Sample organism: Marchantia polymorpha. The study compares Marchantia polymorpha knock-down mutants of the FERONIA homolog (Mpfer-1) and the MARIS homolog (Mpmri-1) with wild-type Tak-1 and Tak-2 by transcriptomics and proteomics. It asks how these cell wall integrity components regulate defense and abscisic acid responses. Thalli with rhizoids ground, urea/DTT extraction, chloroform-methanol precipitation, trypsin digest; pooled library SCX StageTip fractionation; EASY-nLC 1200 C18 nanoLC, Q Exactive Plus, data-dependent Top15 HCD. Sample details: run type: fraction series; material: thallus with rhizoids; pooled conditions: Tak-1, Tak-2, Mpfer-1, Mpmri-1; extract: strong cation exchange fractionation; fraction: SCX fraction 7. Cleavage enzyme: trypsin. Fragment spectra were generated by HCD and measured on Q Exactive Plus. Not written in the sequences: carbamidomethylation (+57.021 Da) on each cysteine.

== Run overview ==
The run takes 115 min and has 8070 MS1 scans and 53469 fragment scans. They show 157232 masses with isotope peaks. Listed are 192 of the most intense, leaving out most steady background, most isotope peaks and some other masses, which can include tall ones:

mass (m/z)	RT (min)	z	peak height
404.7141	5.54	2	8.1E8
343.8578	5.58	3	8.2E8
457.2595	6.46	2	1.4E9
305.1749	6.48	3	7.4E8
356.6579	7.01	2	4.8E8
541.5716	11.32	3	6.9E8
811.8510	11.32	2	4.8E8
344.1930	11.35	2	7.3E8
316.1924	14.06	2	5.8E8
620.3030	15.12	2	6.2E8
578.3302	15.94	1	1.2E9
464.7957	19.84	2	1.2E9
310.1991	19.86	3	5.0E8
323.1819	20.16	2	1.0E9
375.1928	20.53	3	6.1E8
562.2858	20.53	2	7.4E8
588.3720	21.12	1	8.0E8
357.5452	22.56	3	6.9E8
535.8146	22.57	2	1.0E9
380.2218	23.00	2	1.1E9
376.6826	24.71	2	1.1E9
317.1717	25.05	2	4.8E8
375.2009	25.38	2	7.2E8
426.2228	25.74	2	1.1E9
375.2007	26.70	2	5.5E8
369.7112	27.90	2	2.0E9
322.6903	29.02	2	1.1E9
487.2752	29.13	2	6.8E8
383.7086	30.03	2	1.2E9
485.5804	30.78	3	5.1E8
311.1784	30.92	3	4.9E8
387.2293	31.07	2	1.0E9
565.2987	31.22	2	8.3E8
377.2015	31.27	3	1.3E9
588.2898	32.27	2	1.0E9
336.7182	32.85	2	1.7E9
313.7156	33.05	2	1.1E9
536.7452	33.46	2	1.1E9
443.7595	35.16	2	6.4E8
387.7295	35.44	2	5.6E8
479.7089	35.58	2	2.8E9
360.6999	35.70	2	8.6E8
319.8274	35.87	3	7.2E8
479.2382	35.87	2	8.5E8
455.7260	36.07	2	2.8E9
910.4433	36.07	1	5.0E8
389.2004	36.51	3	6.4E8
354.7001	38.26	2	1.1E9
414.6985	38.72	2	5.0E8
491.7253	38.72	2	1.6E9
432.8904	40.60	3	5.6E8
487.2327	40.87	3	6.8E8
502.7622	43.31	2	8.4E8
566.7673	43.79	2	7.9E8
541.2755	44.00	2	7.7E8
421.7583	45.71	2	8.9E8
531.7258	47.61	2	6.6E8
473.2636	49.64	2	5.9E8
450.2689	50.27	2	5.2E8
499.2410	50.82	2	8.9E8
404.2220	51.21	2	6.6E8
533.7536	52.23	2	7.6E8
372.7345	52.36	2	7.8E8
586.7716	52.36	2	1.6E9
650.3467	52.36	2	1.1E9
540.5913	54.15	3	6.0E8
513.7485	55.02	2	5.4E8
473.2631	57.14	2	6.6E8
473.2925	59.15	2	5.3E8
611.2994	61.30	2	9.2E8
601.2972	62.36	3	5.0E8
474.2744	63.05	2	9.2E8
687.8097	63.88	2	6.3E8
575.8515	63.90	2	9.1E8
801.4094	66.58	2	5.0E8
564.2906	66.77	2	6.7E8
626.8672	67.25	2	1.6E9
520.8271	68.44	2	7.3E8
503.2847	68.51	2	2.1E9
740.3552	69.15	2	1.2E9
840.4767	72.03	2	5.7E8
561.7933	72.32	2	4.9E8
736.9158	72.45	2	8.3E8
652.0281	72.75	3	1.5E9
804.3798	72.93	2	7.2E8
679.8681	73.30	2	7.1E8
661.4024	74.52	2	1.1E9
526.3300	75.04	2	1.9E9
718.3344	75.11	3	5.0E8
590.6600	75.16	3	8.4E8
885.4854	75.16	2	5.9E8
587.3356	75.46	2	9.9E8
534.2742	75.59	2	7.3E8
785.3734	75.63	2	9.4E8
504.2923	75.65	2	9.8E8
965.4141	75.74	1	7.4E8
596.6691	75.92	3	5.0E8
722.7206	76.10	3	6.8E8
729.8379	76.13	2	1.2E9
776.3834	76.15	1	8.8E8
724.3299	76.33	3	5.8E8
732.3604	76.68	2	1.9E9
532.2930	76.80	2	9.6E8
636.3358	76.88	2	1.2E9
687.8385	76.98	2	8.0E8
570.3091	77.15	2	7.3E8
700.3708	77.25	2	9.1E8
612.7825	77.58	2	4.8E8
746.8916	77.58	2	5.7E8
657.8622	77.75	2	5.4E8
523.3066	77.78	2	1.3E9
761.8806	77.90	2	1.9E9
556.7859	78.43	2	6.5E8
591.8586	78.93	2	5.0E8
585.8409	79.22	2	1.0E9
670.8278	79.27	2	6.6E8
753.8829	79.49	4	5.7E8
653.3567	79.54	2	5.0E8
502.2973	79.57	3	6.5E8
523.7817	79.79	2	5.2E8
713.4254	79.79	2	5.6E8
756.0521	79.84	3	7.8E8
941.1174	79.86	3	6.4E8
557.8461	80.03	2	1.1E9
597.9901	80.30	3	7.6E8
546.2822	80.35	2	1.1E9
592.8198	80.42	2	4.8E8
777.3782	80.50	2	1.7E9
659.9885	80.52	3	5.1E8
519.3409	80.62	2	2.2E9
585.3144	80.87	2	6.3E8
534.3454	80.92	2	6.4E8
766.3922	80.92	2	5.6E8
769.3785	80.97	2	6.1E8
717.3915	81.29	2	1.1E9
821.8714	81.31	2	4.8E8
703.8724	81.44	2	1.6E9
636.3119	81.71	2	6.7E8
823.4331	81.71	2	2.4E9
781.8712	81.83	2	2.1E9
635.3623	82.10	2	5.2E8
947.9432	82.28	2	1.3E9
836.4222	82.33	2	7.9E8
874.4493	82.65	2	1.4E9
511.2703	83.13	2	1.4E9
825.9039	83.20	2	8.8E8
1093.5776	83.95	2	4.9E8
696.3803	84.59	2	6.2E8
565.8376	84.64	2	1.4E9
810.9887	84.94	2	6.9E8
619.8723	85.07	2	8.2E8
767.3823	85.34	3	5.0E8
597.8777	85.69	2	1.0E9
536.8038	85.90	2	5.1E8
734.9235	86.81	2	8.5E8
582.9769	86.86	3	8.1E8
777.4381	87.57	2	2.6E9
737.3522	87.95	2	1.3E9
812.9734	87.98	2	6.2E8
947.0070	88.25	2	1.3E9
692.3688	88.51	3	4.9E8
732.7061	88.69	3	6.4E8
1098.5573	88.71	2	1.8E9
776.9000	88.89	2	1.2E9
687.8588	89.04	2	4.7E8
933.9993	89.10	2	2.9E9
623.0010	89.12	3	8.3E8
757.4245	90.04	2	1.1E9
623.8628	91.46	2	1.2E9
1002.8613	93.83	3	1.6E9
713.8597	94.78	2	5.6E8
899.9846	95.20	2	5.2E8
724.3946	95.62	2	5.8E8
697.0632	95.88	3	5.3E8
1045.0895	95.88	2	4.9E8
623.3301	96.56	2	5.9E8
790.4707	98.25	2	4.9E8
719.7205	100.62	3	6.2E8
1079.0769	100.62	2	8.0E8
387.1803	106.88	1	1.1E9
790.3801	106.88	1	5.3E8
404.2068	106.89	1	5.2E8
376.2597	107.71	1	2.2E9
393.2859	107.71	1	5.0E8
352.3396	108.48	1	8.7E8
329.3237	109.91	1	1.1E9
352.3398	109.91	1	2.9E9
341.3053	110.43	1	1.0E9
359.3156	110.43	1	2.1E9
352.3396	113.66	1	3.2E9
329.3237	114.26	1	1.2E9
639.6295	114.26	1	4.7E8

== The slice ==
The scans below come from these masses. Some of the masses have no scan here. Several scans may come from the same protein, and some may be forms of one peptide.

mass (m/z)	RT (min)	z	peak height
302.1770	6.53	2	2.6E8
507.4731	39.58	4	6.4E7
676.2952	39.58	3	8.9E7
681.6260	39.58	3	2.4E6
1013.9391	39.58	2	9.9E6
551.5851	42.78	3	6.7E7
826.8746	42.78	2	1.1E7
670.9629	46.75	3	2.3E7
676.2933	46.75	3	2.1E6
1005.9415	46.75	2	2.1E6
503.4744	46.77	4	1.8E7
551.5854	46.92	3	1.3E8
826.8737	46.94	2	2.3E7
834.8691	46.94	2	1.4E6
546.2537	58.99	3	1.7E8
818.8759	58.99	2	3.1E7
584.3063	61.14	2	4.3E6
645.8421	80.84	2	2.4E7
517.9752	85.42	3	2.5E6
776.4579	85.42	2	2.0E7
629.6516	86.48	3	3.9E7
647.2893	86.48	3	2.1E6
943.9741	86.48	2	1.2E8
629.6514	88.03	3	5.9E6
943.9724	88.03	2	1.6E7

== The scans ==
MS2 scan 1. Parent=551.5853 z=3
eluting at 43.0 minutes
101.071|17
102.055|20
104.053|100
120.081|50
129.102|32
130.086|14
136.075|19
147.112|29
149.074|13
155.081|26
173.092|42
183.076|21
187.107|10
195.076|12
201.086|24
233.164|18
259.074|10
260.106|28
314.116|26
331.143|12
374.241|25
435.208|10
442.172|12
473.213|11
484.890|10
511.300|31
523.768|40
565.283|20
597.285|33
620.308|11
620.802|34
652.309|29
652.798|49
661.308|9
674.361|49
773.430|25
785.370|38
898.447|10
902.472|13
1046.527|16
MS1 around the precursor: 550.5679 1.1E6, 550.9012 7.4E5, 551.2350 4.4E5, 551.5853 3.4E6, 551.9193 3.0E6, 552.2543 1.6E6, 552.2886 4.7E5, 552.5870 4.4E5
Fragment annotation: {"147.112": "y1", "374.241": "y3", "511.300": "y4", "674.361": "y5", "773.430": "y6", "902.472": "y7", "1046.527": "y9", "523.768": "y9++", "597.285": "y10++", "661.308": "y11++", "484.890": "y12+++", "201.086": "b2", "129.102": "y1-H2O", "130.086": "y1-NH3", "565.283": "y10-CH4SO++", "652.309": "y11-H2O++", "652.798": "y11-NH3++", "183.076": "b2-H2O", "314.116": "b3-H2O", "442.172": "b4-H2O", "102.055": "a1", "173.092": "a2", "260.106": "internal MQ", "331.143": "internal AMQ", "101.071": "Q immonium", "104.053": "M immonium", "136.075": "Y immonium"}
Shortlist:
* EAMQM(+15.99)GSEVYHNLK (confidence 0.99)
Protein: phosphopyruvate hydratase (AXG93_1783s1050, A0A176VF03)

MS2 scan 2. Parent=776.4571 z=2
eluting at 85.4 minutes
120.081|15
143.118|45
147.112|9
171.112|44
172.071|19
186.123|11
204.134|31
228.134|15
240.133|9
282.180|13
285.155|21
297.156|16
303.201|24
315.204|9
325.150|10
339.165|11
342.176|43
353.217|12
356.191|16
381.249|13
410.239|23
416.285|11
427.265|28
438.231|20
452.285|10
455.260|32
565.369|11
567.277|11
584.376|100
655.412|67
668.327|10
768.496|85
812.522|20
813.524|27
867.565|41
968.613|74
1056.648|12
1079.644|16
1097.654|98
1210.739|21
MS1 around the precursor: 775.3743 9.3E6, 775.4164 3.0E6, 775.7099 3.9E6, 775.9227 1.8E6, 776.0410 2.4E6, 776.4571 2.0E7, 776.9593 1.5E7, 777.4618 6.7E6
Fragment annotation: {"147.112": "y1", "204.134": "y2", "303.201": "y3", "416.285": "y4", "584.376": "y6", "655.412": "y7", "768.496": "y8", "867.565": "y9", "968.613": "y10", "1097.654": "y11", "1210.739": "y12", "171.112": "b2", "228.134": "b3", "342.176": "b4", "455.260": "b5", "186.123": "y2-H2O", "1079.644": "y11-H2O", "325.150": "b4-NH3", "438.231": "b5-NH3", "567.277": "b6-NH3", "668.327": "b7-NH3", "143.118": "a2", "427.265": "a5", "172.071": "internal GN", "240.133": "internal APA", "282.180": "internal IAP", "285.155": "internal GNI", "353.217": "internal IAPA", "381.249": "internal VIAP"}
Shortlist:
* AVGNIETVIAPALVGK (confidence 0.99)
Protein: phosphopyruvate hydratase (AXG93_1783s1050, A0A176VF03)

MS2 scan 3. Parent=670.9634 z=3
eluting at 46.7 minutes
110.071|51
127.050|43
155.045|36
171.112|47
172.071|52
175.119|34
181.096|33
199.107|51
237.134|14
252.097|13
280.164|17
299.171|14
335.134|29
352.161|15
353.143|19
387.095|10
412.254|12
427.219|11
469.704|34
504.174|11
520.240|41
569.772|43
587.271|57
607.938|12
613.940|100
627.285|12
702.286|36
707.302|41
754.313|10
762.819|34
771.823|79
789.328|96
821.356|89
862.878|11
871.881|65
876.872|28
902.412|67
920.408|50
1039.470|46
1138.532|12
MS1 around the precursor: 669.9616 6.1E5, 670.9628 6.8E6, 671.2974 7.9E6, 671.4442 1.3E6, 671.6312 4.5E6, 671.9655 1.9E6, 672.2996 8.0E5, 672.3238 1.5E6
Fragment annotation: {"175.119": "y1", "587.271": "y5", "789.328": "y7", "902.412": "y8", "1039.470": "y9", "520.240": "y9++", "1138.532": "y10", "569.772": "y10++", "627.285": "y11++", "707.302": "y12++", "771.823": "y13++", "821.356": "y14++", "871.881": "y15++", "920.408": "y16++", "613.940": "y16+++", "172.071": "b2", "762.819": "y13-H2O++", "862.878": "y15-H2O++", "155.045": "b2-NH3", "252.097": "b3-NH3", "352.161": "b4-H2O", "353.143": "b4-NH3", "171.112": "internal PT-CO", "181.096": "internal PT-H2O", "199.107": "internal PT", "237.134": "internal VH", "427.219": "internal PTVE", "504.174": "internal VECD", "110.071": "H immonium"}
Shortlist:
* GNPTVECDVHLSDGSMHR (confidence 0.99)
Protein: phosphopyruvate hydratase (AXG93_1783s1050, A0A176VF03)

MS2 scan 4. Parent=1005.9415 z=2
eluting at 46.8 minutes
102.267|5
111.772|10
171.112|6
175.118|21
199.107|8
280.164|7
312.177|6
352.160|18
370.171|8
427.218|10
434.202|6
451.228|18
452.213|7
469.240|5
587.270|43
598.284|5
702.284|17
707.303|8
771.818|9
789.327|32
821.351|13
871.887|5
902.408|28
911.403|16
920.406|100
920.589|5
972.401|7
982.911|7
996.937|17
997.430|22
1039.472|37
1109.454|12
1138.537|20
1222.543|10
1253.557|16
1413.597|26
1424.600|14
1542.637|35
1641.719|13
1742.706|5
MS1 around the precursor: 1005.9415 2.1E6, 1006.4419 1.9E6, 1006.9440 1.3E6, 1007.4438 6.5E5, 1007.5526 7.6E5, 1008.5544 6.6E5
Same neutral mass as scan 3, at another charge and at about the same time. Recurring here: scan 3's y8, y9, y10, y12++, y13++, y14++, y15++ and y16++.
Fragment annotation: {"175.118": "y1", "312.177": "y2", "587.270": "y5", "789.327": "y7", "902.408": "y8", "1039.472": "y9", "1138.537": "y10", "1253.557": "y11", "1413.597": "y12", "707.303": "y12++", "1542.637": "y13", "771.818": "y13++", "1641.719": "y14", "821.351": "y14++", "871.887": "y15++", "920.406": "y16++", "370.171": "b4", "469.240": "b5", "598.284": "b6", "972.401": "b9", "1109.454": "b10", "1222.543": "b11", "1424.600": "b13", "911.403": "y16-H2O++", "352.160": "b4-H2O", "451.228": "b5-H2O", "452.213": "b5-NH3", "996.937": "p-H2O++", "997.430": "p-NH3++", "171.112": "internal PT-CO", "199.107": "internal PT", "427.218": "internal PTVE"}
Shortlist:
* GNPTVECDVHLSDGSMHR (confidence 0.99)
Protein: phosphopyruvate hydratase (AXG93_1783s1050, A0A176VF03)

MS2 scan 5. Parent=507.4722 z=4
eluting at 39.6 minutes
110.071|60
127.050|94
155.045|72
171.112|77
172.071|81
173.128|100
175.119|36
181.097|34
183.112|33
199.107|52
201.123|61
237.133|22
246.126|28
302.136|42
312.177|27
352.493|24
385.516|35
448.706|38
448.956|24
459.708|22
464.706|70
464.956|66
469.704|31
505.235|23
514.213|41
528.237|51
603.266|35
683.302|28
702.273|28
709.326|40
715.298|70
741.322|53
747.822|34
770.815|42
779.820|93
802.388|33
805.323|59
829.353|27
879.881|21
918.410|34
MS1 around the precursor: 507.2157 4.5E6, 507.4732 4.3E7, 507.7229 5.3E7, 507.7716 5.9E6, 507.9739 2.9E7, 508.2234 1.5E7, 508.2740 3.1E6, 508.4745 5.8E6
Relative to scan 4, the neutral mass is about 15.99 Da heavier. Recurring here: that scan's y1 and y2. Shifted by that mass, divided by the ion's charge: scan 4's y5 to 603.266, y7 to 805.323, y8 to 918.410, y12++ to 715.298, y13++ to 779.820.
Fragment annotation: {"175.119": "y1", "312.177": "y2", "603.266": "y5", "302.136": "y5++", "805.323": "y7", "918.410": "y8", "459.708": "y8++", "528.237": "y9++", "352.493": "y9+++", "385.516": "y10+++", "715.298": "y12++", "779.820": "y13++", "829.353": "y14++", "879.881": "y15++", "464.706": "y16++++", "172.071": "b2", "741.322": "b14++", "683.302": "y12-CH4SO++", "747.822": "y13-CH4SO++", "770.815": "y13-H2O++", "155.045": "b2-NH3", "171.112": "internal PT-CO", "173.128": "internal TV-CO", "181.097": "internal PT-H2O", "183.112": "internal TV-H2O", "199.107": "internal PT", "201.123": "internal TV", "237.133": "internal VH", "702.273": "internal PTVECD", "110.071": "H immonium", "464.956": "y16++++ M+1"}
Shortlist:
* GNPTVECDVHLSDGSM(+15.99)HR (confidence 0.99)
Protein: phosphopyruvate hydratase (AXG93_1783s1050, A0A176VF03)

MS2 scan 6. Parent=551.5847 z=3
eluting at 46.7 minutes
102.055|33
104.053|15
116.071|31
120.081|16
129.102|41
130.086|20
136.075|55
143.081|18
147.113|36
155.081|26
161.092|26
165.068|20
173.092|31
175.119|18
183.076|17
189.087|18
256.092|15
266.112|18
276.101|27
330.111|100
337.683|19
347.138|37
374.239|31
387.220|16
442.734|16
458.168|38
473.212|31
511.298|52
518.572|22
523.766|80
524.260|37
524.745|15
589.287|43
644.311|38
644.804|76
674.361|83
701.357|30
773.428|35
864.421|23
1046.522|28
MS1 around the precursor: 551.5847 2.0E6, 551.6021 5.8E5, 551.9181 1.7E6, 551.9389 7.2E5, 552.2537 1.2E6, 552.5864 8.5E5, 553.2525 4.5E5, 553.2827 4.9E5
The same precursor as scan 1, but 4 min later. A modification may sit on another residue here, which would move the fragments between the two sites. The peaks in common include scan 1's y1, y3, y4, y5, y6, y9 and y9++.
Fragment annotation: {"147.113": "y1", "374.239": "y3", "511.298": "y4", "674.361": "y5", "337.683": "y5++", "773.428": "y6", "387.220": "y6++", "1046.522": "y9", "523.766": "y9++", "589.287": "y10++", "129.102": "y1-H2O", "130.086": "y1-NH3", "442.734": "y7-H2O++", "644.311": "y11-H2O++", "644.804": "y11-NH3++", "183.076": "b2-H2O", "330.111": "b3-H2O", "458.168": "b4-H2O", "102.055": "a1", "173.092": "a2", "276.101": "internal M(+15.99)Q", "347.138": "internal AM(+15.99)Q", "104.053": "M immonium", "136.075": "Y immonium"}
Shortlist:
* EAM(+15.99)QMGSEVYHNLK (confidence 0.99)
Protein: phosphopyruvate hydratase (AXG93_1783s1050, A0A176VF03)

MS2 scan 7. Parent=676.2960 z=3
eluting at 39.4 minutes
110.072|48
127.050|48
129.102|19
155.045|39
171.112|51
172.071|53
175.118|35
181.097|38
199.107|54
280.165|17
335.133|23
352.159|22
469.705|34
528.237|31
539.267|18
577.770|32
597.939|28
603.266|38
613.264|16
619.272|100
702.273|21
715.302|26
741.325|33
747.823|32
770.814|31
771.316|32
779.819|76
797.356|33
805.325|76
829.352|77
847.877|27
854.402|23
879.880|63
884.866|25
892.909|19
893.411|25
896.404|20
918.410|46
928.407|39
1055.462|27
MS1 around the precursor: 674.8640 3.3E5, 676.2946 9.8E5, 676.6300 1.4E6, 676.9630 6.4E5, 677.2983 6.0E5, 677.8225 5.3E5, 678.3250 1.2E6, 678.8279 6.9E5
The same neutral mass as scan 5, in a different charge state and at about the same time. Shared peaks include scan 5's y5, y7, y8, y9++, y12++, y13++, y14++ and y15++.
Fragment annotation: {"175.118": "y1", "603.266": "y5", "805.325": "y7", "918.410": "y8", "1055.462": "y9", "528.237": "y9++", "577.770": "y10++", "715.302": "y12++", "779.819": "y13++", "829.352": "y14++", "879.880": "y15++", "928.407": "y16++", "619.272": "y16+++", "172.071": "b2", "741.325": "b14++", "539.267": "y5-CH4SO", "747.823": "y13-CH4SO++", "770.814": "y13-H2O++", "771.316": "y13-NH3++", "797.356": "y14-CH4SO++", "847.877": "y15-CH4SO++", "896.404": "y16-CH4SO++", "155.045": "b2-NH3", "352.159": "b4-H2O", "171.112": "internal PT-CO", "181.097": "internal PT-H2O", "199.107": "internal PT", "702.273": "internal PTVECD", "110.072": "H immonium"}
Shortlist:
* GNPTVECDVHLSDGSM(+15.99)HR (confidence 0.99)
Protein: phosphopyruvate hydratase (AXG93_1783s1050, A0A176VF03)

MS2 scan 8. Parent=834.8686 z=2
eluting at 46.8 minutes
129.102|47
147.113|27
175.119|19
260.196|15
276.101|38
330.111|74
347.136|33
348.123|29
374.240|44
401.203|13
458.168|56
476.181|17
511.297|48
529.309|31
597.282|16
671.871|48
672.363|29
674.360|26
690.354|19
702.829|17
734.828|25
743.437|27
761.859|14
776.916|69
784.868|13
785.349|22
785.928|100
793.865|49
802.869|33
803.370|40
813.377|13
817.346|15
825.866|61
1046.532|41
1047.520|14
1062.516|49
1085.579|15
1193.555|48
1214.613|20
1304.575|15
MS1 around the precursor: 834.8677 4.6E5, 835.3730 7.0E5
Against scan 1, this peptide measures about 15.99 Da heavier. Shared peaks include scan 1's y1, y3, y4, y5, y9 and y10++.
Fragment annotation: {"147.113": "y1", "260.196": "y2", "374.240": "y3", "511.297": "y4", "674.360": "y5", "1046.532": "y9", "1193.555": "y10", "597.282": "y10++", "734.828": "y12++", "348.123": "b3", "476.181": "b4", "129.102": "y1-H2O", "1304.575": "y11-NH3", "702.829": "y12-CH4SO++", "330.111": "b3-H2O", "458.168": "b4-H2O", "802.869": "p-CH4SO++", "825.866": "p-H2O++", "276.101": "internal M(+15.99)Q", "347.136": "internal AM(+15.99)Q", "803.370": "p-CH4SO++ M+1"}
Shortlist:
* EAM(+15.99)QM(+15.99)GSEVYHNLK (confidence 0.99)
Protein: phosphopyruvate hydratase (AXG93_1783s1050, A0A176VF03)

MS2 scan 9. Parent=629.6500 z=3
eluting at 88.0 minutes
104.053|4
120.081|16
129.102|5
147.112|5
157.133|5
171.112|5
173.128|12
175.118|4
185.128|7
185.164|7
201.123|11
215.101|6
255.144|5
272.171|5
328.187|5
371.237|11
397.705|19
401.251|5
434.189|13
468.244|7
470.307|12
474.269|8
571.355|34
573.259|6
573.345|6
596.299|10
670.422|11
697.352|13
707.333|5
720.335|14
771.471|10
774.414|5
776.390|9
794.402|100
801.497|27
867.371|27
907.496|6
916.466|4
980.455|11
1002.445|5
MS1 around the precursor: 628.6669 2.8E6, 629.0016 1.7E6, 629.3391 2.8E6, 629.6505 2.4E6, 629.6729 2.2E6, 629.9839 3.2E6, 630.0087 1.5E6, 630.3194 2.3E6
Fragment annotation: {"147.112": "y1", "468.244": "y4", "596.299": "y6", "697.352": "y7", "794.402": "y8", "397.705": "y8++", "185.128": "b2", "720.335": "b6", "867.371": "b7", "980.455": "b8", "129.102": "y1-H2O", "776.390": "y8-H2O", "157.133": "a2", "104.053": "M immonium", "120.081": "F immonium"}
Shortlist:
* LAMQEFM(+15.99)ILPTGASSFK (confidence 0.98)
Protein: phosphopyruvate hydratase (AXG93_1783s1050, A0A176VF03)
Probable co-eluting peptide: LGVTDWNTDITVTVVPR [z=3] - b2 171.112, y1 175.118, y2 272.171, y3 371.237, y4 470.307, y5 571.355, y6 670.422, y7 771.471, b9 1002.445

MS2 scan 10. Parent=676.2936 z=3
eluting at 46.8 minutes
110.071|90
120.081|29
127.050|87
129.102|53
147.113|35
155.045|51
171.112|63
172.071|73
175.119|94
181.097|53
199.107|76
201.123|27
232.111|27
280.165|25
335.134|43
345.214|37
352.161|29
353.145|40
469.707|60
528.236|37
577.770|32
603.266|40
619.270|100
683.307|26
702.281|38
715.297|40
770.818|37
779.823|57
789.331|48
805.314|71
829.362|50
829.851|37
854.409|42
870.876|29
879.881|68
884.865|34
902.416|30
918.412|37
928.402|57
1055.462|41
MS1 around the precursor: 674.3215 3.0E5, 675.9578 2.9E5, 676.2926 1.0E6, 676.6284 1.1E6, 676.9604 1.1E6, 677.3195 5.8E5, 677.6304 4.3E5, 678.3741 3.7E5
Same neutral mass as scan 5, in a different charge state, but 7 min later. Shared peaks include scan 5's y5, y7, y8, y9++, y12++, y13++, y14++ and y15++.
Fragment annotation: {"175.119": "y1", "603.266": "y5", "805.314": "y7", "918.412": "y8", "1055.462": "y9", "528.236": "y9++", "577.770": "y10++", "715.297": "y12++", "779.823": "y13++", "829.362": "y14++", "879.881": "y15++", "928.402": "y16++", "619.270": "y16+++", "172.071": "b2", "854.409": "y8-CH4SO", "770.818": "y13-H2O++", "870.876": "y15-H2O++", "155.045": "b2-NH3", "352.161": "b4-H2O", "353.145": "b4-NH3", "171.112": "internal PT-CO", "181.097": "internal PT-H2O", "199.107": "internal PT", "201.123": "internal TV", "110.071": "H immonium"}
Shortlist:
* GNPTVECDVHLSDGSM(+15.99)HR (confidence 0.99)
Protein: phosphopyruvate hydratase (AXG93_1783s1050, A0A176VF03)

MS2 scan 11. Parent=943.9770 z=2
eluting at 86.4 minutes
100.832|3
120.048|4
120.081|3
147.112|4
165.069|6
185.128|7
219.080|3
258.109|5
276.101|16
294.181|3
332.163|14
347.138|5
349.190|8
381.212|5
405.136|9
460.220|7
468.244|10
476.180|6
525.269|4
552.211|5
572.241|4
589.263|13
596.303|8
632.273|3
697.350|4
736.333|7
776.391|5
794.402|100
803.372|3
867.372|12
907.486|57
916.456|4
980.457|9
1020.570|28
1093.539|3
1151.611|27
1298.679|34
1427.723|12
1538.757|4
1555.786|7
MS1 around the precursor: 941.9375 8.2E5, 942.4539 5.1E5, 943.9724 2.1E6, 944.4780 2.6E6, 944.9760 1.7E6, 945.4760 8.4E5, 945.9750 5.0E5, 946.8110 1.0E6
The same neutral mass as scan 9, at another charge, but 2 min earlier. A modification may sit on another residue here, which would move the fragments between the two sites. The peaks in common include that scan's b2, b7, b8, y1, y4, y6, y7 and y8.
Fragment annotation: {"147.112": "y1", "294.181": "y2", "381.212": "y3", "468.244": "y4", "596.303": "y6", "697.350": "y7", "794.402": "y8", "907.486": "y9", "1020.570": "y10", "1151.611": "y11", "1298.679": "y12", "1427.723": "y13", "1555.786": "y14", "185.128": "b2", "332.163": "b3", "460.220": "b4", "589.263": "b5", "736.333": "b6", "867.372": "b7", "980.457": "b8", "1093.539": "b9", "776.391": "y8-H2O", "1538.757": "y14-NH3", "525.269": "b5-CH4SO", "572.241": "b5-NH3", "803.372": "b7-CH4SO", "916.456": "b8-CH4SO", "219.080": "internal AM(+15.99)", "258.109": "internal QE", "276.101": "internal M(+15.99)Q", "347.138": "internal AM(+15.99)Q", "476.180": "internal AM(+15.99)QE", "552.211": "internal M(+15.99)QEF", "120.081": "F immonium"}
Shortlist:
* LAM(+15.99)QEFMILPTGASSFK (confidence 0.99)
Protein: phosphopyruvate hydratase (AXG93_1783s1050, A0A176VF03)

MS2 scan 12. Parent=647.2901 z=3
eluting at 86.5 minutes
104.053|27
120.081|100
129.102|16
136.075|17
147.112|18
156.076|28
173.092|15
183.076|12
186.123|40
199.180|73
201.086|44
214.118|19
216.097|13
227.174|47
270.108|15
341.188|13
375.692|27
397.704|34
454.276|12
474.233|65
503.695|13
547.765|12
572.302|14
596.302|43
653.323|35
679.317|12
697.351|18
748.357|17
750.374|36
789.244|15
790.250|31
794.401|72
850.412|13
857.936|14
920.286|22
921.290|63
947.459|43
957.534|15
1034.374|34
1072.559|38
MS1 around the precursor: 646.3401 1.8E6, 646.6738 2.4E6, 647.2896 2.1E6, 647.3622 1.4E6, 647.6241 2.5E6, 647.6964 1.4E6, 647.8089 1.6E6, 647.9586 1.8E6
Fragment annotation: {"147.112": "y1", "596.302": "y6", "697.351": "y7", "794.401": "y8", "397.704": "y8++", "789.244": "b6", "920.286": "b7", "129.102": "y1-H2O", "216.097": "internal GAS", "104.053": "M immonium", "120.081": "F immonium"}
Shortlist:
* LAM(+15.99)QEFMILPTGASSFK + an iron(III) ion in place of three protons (+52.911 Da) (site open) (confidence 0.35)
Protein: phosphopyruvate hydratase (AXG93_1783s1050, A0A176VF03), if the peptide is right

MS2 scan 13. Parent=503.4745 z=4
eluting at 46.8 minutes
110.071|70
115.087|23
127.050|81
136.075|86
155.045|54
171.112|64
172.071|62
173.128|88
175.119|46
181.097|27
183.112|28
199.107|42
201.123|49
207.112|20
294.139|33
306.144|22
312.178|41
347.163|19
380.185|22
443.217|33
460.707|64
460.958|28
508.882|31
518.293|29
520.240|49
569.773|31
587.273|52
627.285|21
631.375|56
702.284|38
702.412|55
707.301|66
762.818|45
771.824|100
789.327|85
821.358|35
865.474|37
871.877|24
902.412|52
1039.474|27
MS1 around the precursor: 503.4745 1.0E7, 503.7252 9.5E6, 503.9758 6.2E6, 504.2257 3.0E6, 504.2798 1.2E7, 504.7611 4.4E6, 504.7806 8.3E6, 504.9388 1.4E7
Same neutral mass as scan 4, in a different charge state and at about the same time. Shared peaks include that scan's y5, y7, y8, y9, y12++, y13++, y14++ and y15++.
Fragment annotation: {"175.119": "y1", "312.178": "y2", "443.217": "y3", "587.273": "y5", "294.139": "y5++", "789.327": "y7", "902.412": "y8", "1039.474": "y9", "520.240": "y9++", "347.163": "y9+++", "569.773": "y10++", "380.185": "y10+++", "627.285": "y11++", "707.301": "y12++", "771.824": "y13++", "821.358": "y14++", "871.877": "y15++", "460.707": "y16++++", "172.071": "b2", "762.818": "y13-H2O++", "155.045": "b2-NH3", "171.112": "internal PT-CO", "173.128": "internal TV-CO", "181.097": "internal PT-H2O", "183.112": "internal TV-H2O", "199.107": "internal PT", "201.123": "internal TV", "110.071": "H immonium", "460.958": "y16++++ M+1"}
Shortlist:
* GNPTVECDVHLSDGSMHR (confidence 0.99)
Protein: phosphopyruvate hydratase (AXG93_1783s1050, A0A176VF03)

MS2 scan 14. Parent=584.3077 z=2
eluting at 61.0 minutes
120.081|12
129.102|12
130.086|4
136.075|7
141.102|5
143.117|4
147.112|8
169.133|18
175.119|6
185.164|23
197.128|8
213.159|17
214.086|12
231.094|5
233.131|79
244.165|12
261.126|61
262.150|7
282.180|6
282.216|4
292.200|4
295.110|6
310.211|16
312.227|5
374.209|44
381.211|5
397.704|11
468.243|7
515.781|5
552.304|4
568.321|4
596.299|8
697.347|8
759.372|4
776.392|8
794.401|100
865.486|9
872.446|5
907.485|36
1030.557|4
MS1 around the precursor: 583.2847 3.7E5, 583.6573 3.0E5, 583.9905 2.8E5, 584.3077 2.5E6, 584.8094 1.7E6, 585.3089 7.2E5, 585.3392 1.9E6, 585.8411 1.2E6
Compared with scan 9, the neutral mass is about 719.33 Da lighter. Shared peaks include that scan's y1, y4, y6, y7, y8 and y8++. Shifted by that mass: that scan's b8 to 261.126 (b2 here).
Fragment annotation: {"147.112": "y1", "381.211": "y3", "468.243": "y4", "596.299": "y6", "697.347": "y7", "794.401": "y8", "397.704": "y8++", "907.485": "y9", "261.126": "b2", "374.209": "b3", "129.102": "y1-H2O", "130.086": "y1-NH3", "776.392": "y8-H2O", "197.128": "b2-CH4SO", "310.211": "b3-CH4SO", "233.131": "a2", "552.304": "p-CH4SO++", "120.081": "F immonium"}
Shortlist:
* M(+15.99)ILPTGASSFK (confidence 0.99)
Protein: phosphopyruvate hydratase (AXG93_1783s1050, A0A176VF03)

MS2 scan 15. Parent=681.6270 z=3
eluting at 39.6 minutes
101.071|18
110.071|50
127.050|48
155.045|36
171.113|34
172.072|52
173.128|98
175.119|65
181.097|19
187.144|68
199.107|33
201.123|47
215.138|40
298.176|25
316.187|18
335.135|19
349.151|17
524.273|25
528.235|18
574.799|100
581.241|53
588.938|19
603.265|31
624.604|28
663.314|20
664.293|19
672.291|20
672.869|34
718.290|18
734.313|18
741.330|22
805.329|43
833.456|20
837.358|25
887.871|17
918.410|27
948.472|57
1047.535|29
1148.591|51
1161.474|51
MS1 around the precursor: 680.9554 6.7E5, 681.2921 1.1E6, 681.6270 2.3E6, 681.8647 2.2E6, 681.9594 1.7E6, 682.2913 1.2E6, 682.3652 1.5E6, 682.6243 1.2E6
Fragment annotation: no assignments
Shortlist: no peptide assigned

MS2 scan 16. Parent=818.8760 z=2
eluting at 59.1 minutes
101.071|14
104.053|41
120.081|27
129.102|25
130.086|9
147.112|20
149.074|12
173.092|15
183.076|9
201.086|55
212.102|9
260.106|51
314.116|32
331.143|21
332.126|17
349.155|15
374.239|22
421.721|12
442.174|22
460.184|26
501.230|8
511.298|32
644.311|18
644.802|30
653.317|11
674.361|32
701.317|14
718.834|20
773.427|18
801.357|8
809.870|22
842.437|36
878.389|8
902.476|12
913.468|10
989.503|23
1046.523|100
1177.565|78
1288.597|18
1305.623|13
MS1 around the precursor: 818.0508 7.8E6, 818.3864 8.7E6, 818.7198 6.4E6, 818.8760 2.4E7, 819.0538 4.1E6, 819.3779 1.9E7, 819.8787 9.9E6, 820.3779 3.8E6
Compared with scan 6, this peptide measures about 15.99 Da lighter. The peaks in common include scan 6's y1, y3, y4, y5, y6 and y9.
Fragment annotation: {"147.112": "y1", "374.239": "y3", "511.298": "y4", "674.361": "y5", "773.427": "y6", "902.476": "y7", "989.503": "y8", "1046.523": "y9", "1177.565": "y10", "1305.623": "y11", "653.317": "y11++", "718.834": "y12++", "201.086": "b2", "332.126": "b3", "460.184": "b4", "129.102": "y1-H2O", "130.086": "y1-NH3", "1288.597": "y11-NH3", "644.311": "y11-H2O++", "644.802": "y11-NH3++", "183.076": "b2-H2O", "314.116": "b3-H2O", "442.174": "b4-H2O", "173.092": "a2", "809.870": "p-H2O++", "260.106": "internal MQ", "331.143": "internal AMQ", "101.071": "Q immonium", "104.053": "M immonium"}
Shortlist:
* EAMQMGSEVYHNLK (confidence 0.99)
Protein: phosphopyruvate hydratase (AXG93_1783s1050, A0A176VF03)

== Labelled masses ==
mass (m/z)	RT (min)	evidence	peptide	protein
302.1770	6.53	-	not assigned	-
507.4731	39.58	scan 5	GNPTVECDVHLSDGSM(+15.99)HR	phosphopyruvate hydratase (A0A176VF03)
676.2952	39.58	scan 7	GNPTVECDVHLSDGSM(+15.99)HR	phosphopyruvate hydratase (A0A176VF03)
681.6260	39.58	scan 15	not assigned	-
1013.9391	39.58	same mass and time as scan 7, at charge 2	GNPTVECDVHLSDGSM(+15.99)HR	phosphopyruvate hydratase (A0A176VF03)
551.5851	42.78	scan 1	EAMQM(+15.99)GSEVYHNLK	phosphopyruvate hydratase (A0A176VF03)
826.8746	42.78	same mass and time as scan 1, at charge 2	EAMQM(+15.99)GSEVYHNLK	phosphopyruvate hydratase (A0A176VF03)
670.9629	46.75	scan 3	GNPTVECDVHLSDGSMHR	phosphopyruvate hydratase (A0A176VF03)
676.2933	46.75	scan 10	GNPTVECDVHLSDGSM(+15.99)HR	phosphopyruvate hydratase (A0A176VF03)
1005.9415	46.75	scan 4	GNPTVECDVHLSDGSMHR	phosphopyruvate hydratase (A0A176VF03)
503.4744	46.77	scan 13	GNPTVECDVHLSDGSMHR	phosphopyruvate hydratase (A0A176VF03)
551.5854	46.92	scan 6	EAM(+15.99)QMGSEVYHNLK	phosphopyruvate hydratase (A0A176VF03)
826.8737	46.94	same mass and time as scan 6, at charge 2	EAM(+15.99)QMGSEVYHNLK	phosphopyruvate hydratase (A0A176VF03)
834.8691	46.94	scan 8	EAM(+15.99)QM(+15.99)GSEVYHNLK	phosphopyruvate hydratase (A0A176VF03)
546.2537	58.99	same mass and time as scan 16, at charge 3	EAMQMGSEVYHNLK	phosphopyruvate hydratase (A0A176VF03)
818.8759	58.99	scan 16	EAMQMGSEVYHNLK	phosphopyruvate hydratase (A0A176VF03)
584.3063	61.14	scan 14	M(+15.99)ILPTGASSFK	phosphopyruvate hydratase (A0A176VF03)
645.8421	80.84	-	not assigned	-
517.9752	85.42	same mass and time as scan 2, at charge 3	AVGNIETVIAPALVGK	phosphopyruvate hydratase (A0A176VF03)
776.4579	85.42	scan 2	AVGNIETVIAPALVGK	phosphopyruvate hydratase (A0A176VF03)
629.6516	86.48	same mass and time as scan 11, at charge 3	LAM(+15.99)QEFMILPTGASSFK	phosphopyruvate hydratase (A0A176VF03)
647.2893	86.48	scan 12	LAM(+15.99)QEFMILPTGASSFK with an iron(III) ion in place of three protons (+52.911 Da); the site is not settled (only a guess)	phosphopyruvate hydratase (A0A176VF03), if the peptide is right
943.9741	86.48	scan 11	LAM(+15.99)QEFMILPTGASSFK	phosphopyruvate hydratase (A0A176VF03)
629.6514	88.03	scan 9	LAMQEFM(+15.99)ILPTGASSFK	phosphopyruvate hydratase (A0A176VF03)
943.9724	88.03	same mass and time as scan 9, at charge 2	LAMQEFM(+15.99)ILPTGASSFK	phosphopyruvate hydratase (A0A176VF03)

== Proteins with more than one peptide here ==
- Scans 1, 2, 3, 4, 5, 6, 7, 8, 9, 10, 11, 13, 14 and 16: 5 peptides of phosphopyruvate hydratase (AXG93_1783s1050, A0A176VF03). These scans cover residues 196-213, 245-260 and 347-377 of its 624 residues. Scan 12 may belong here too.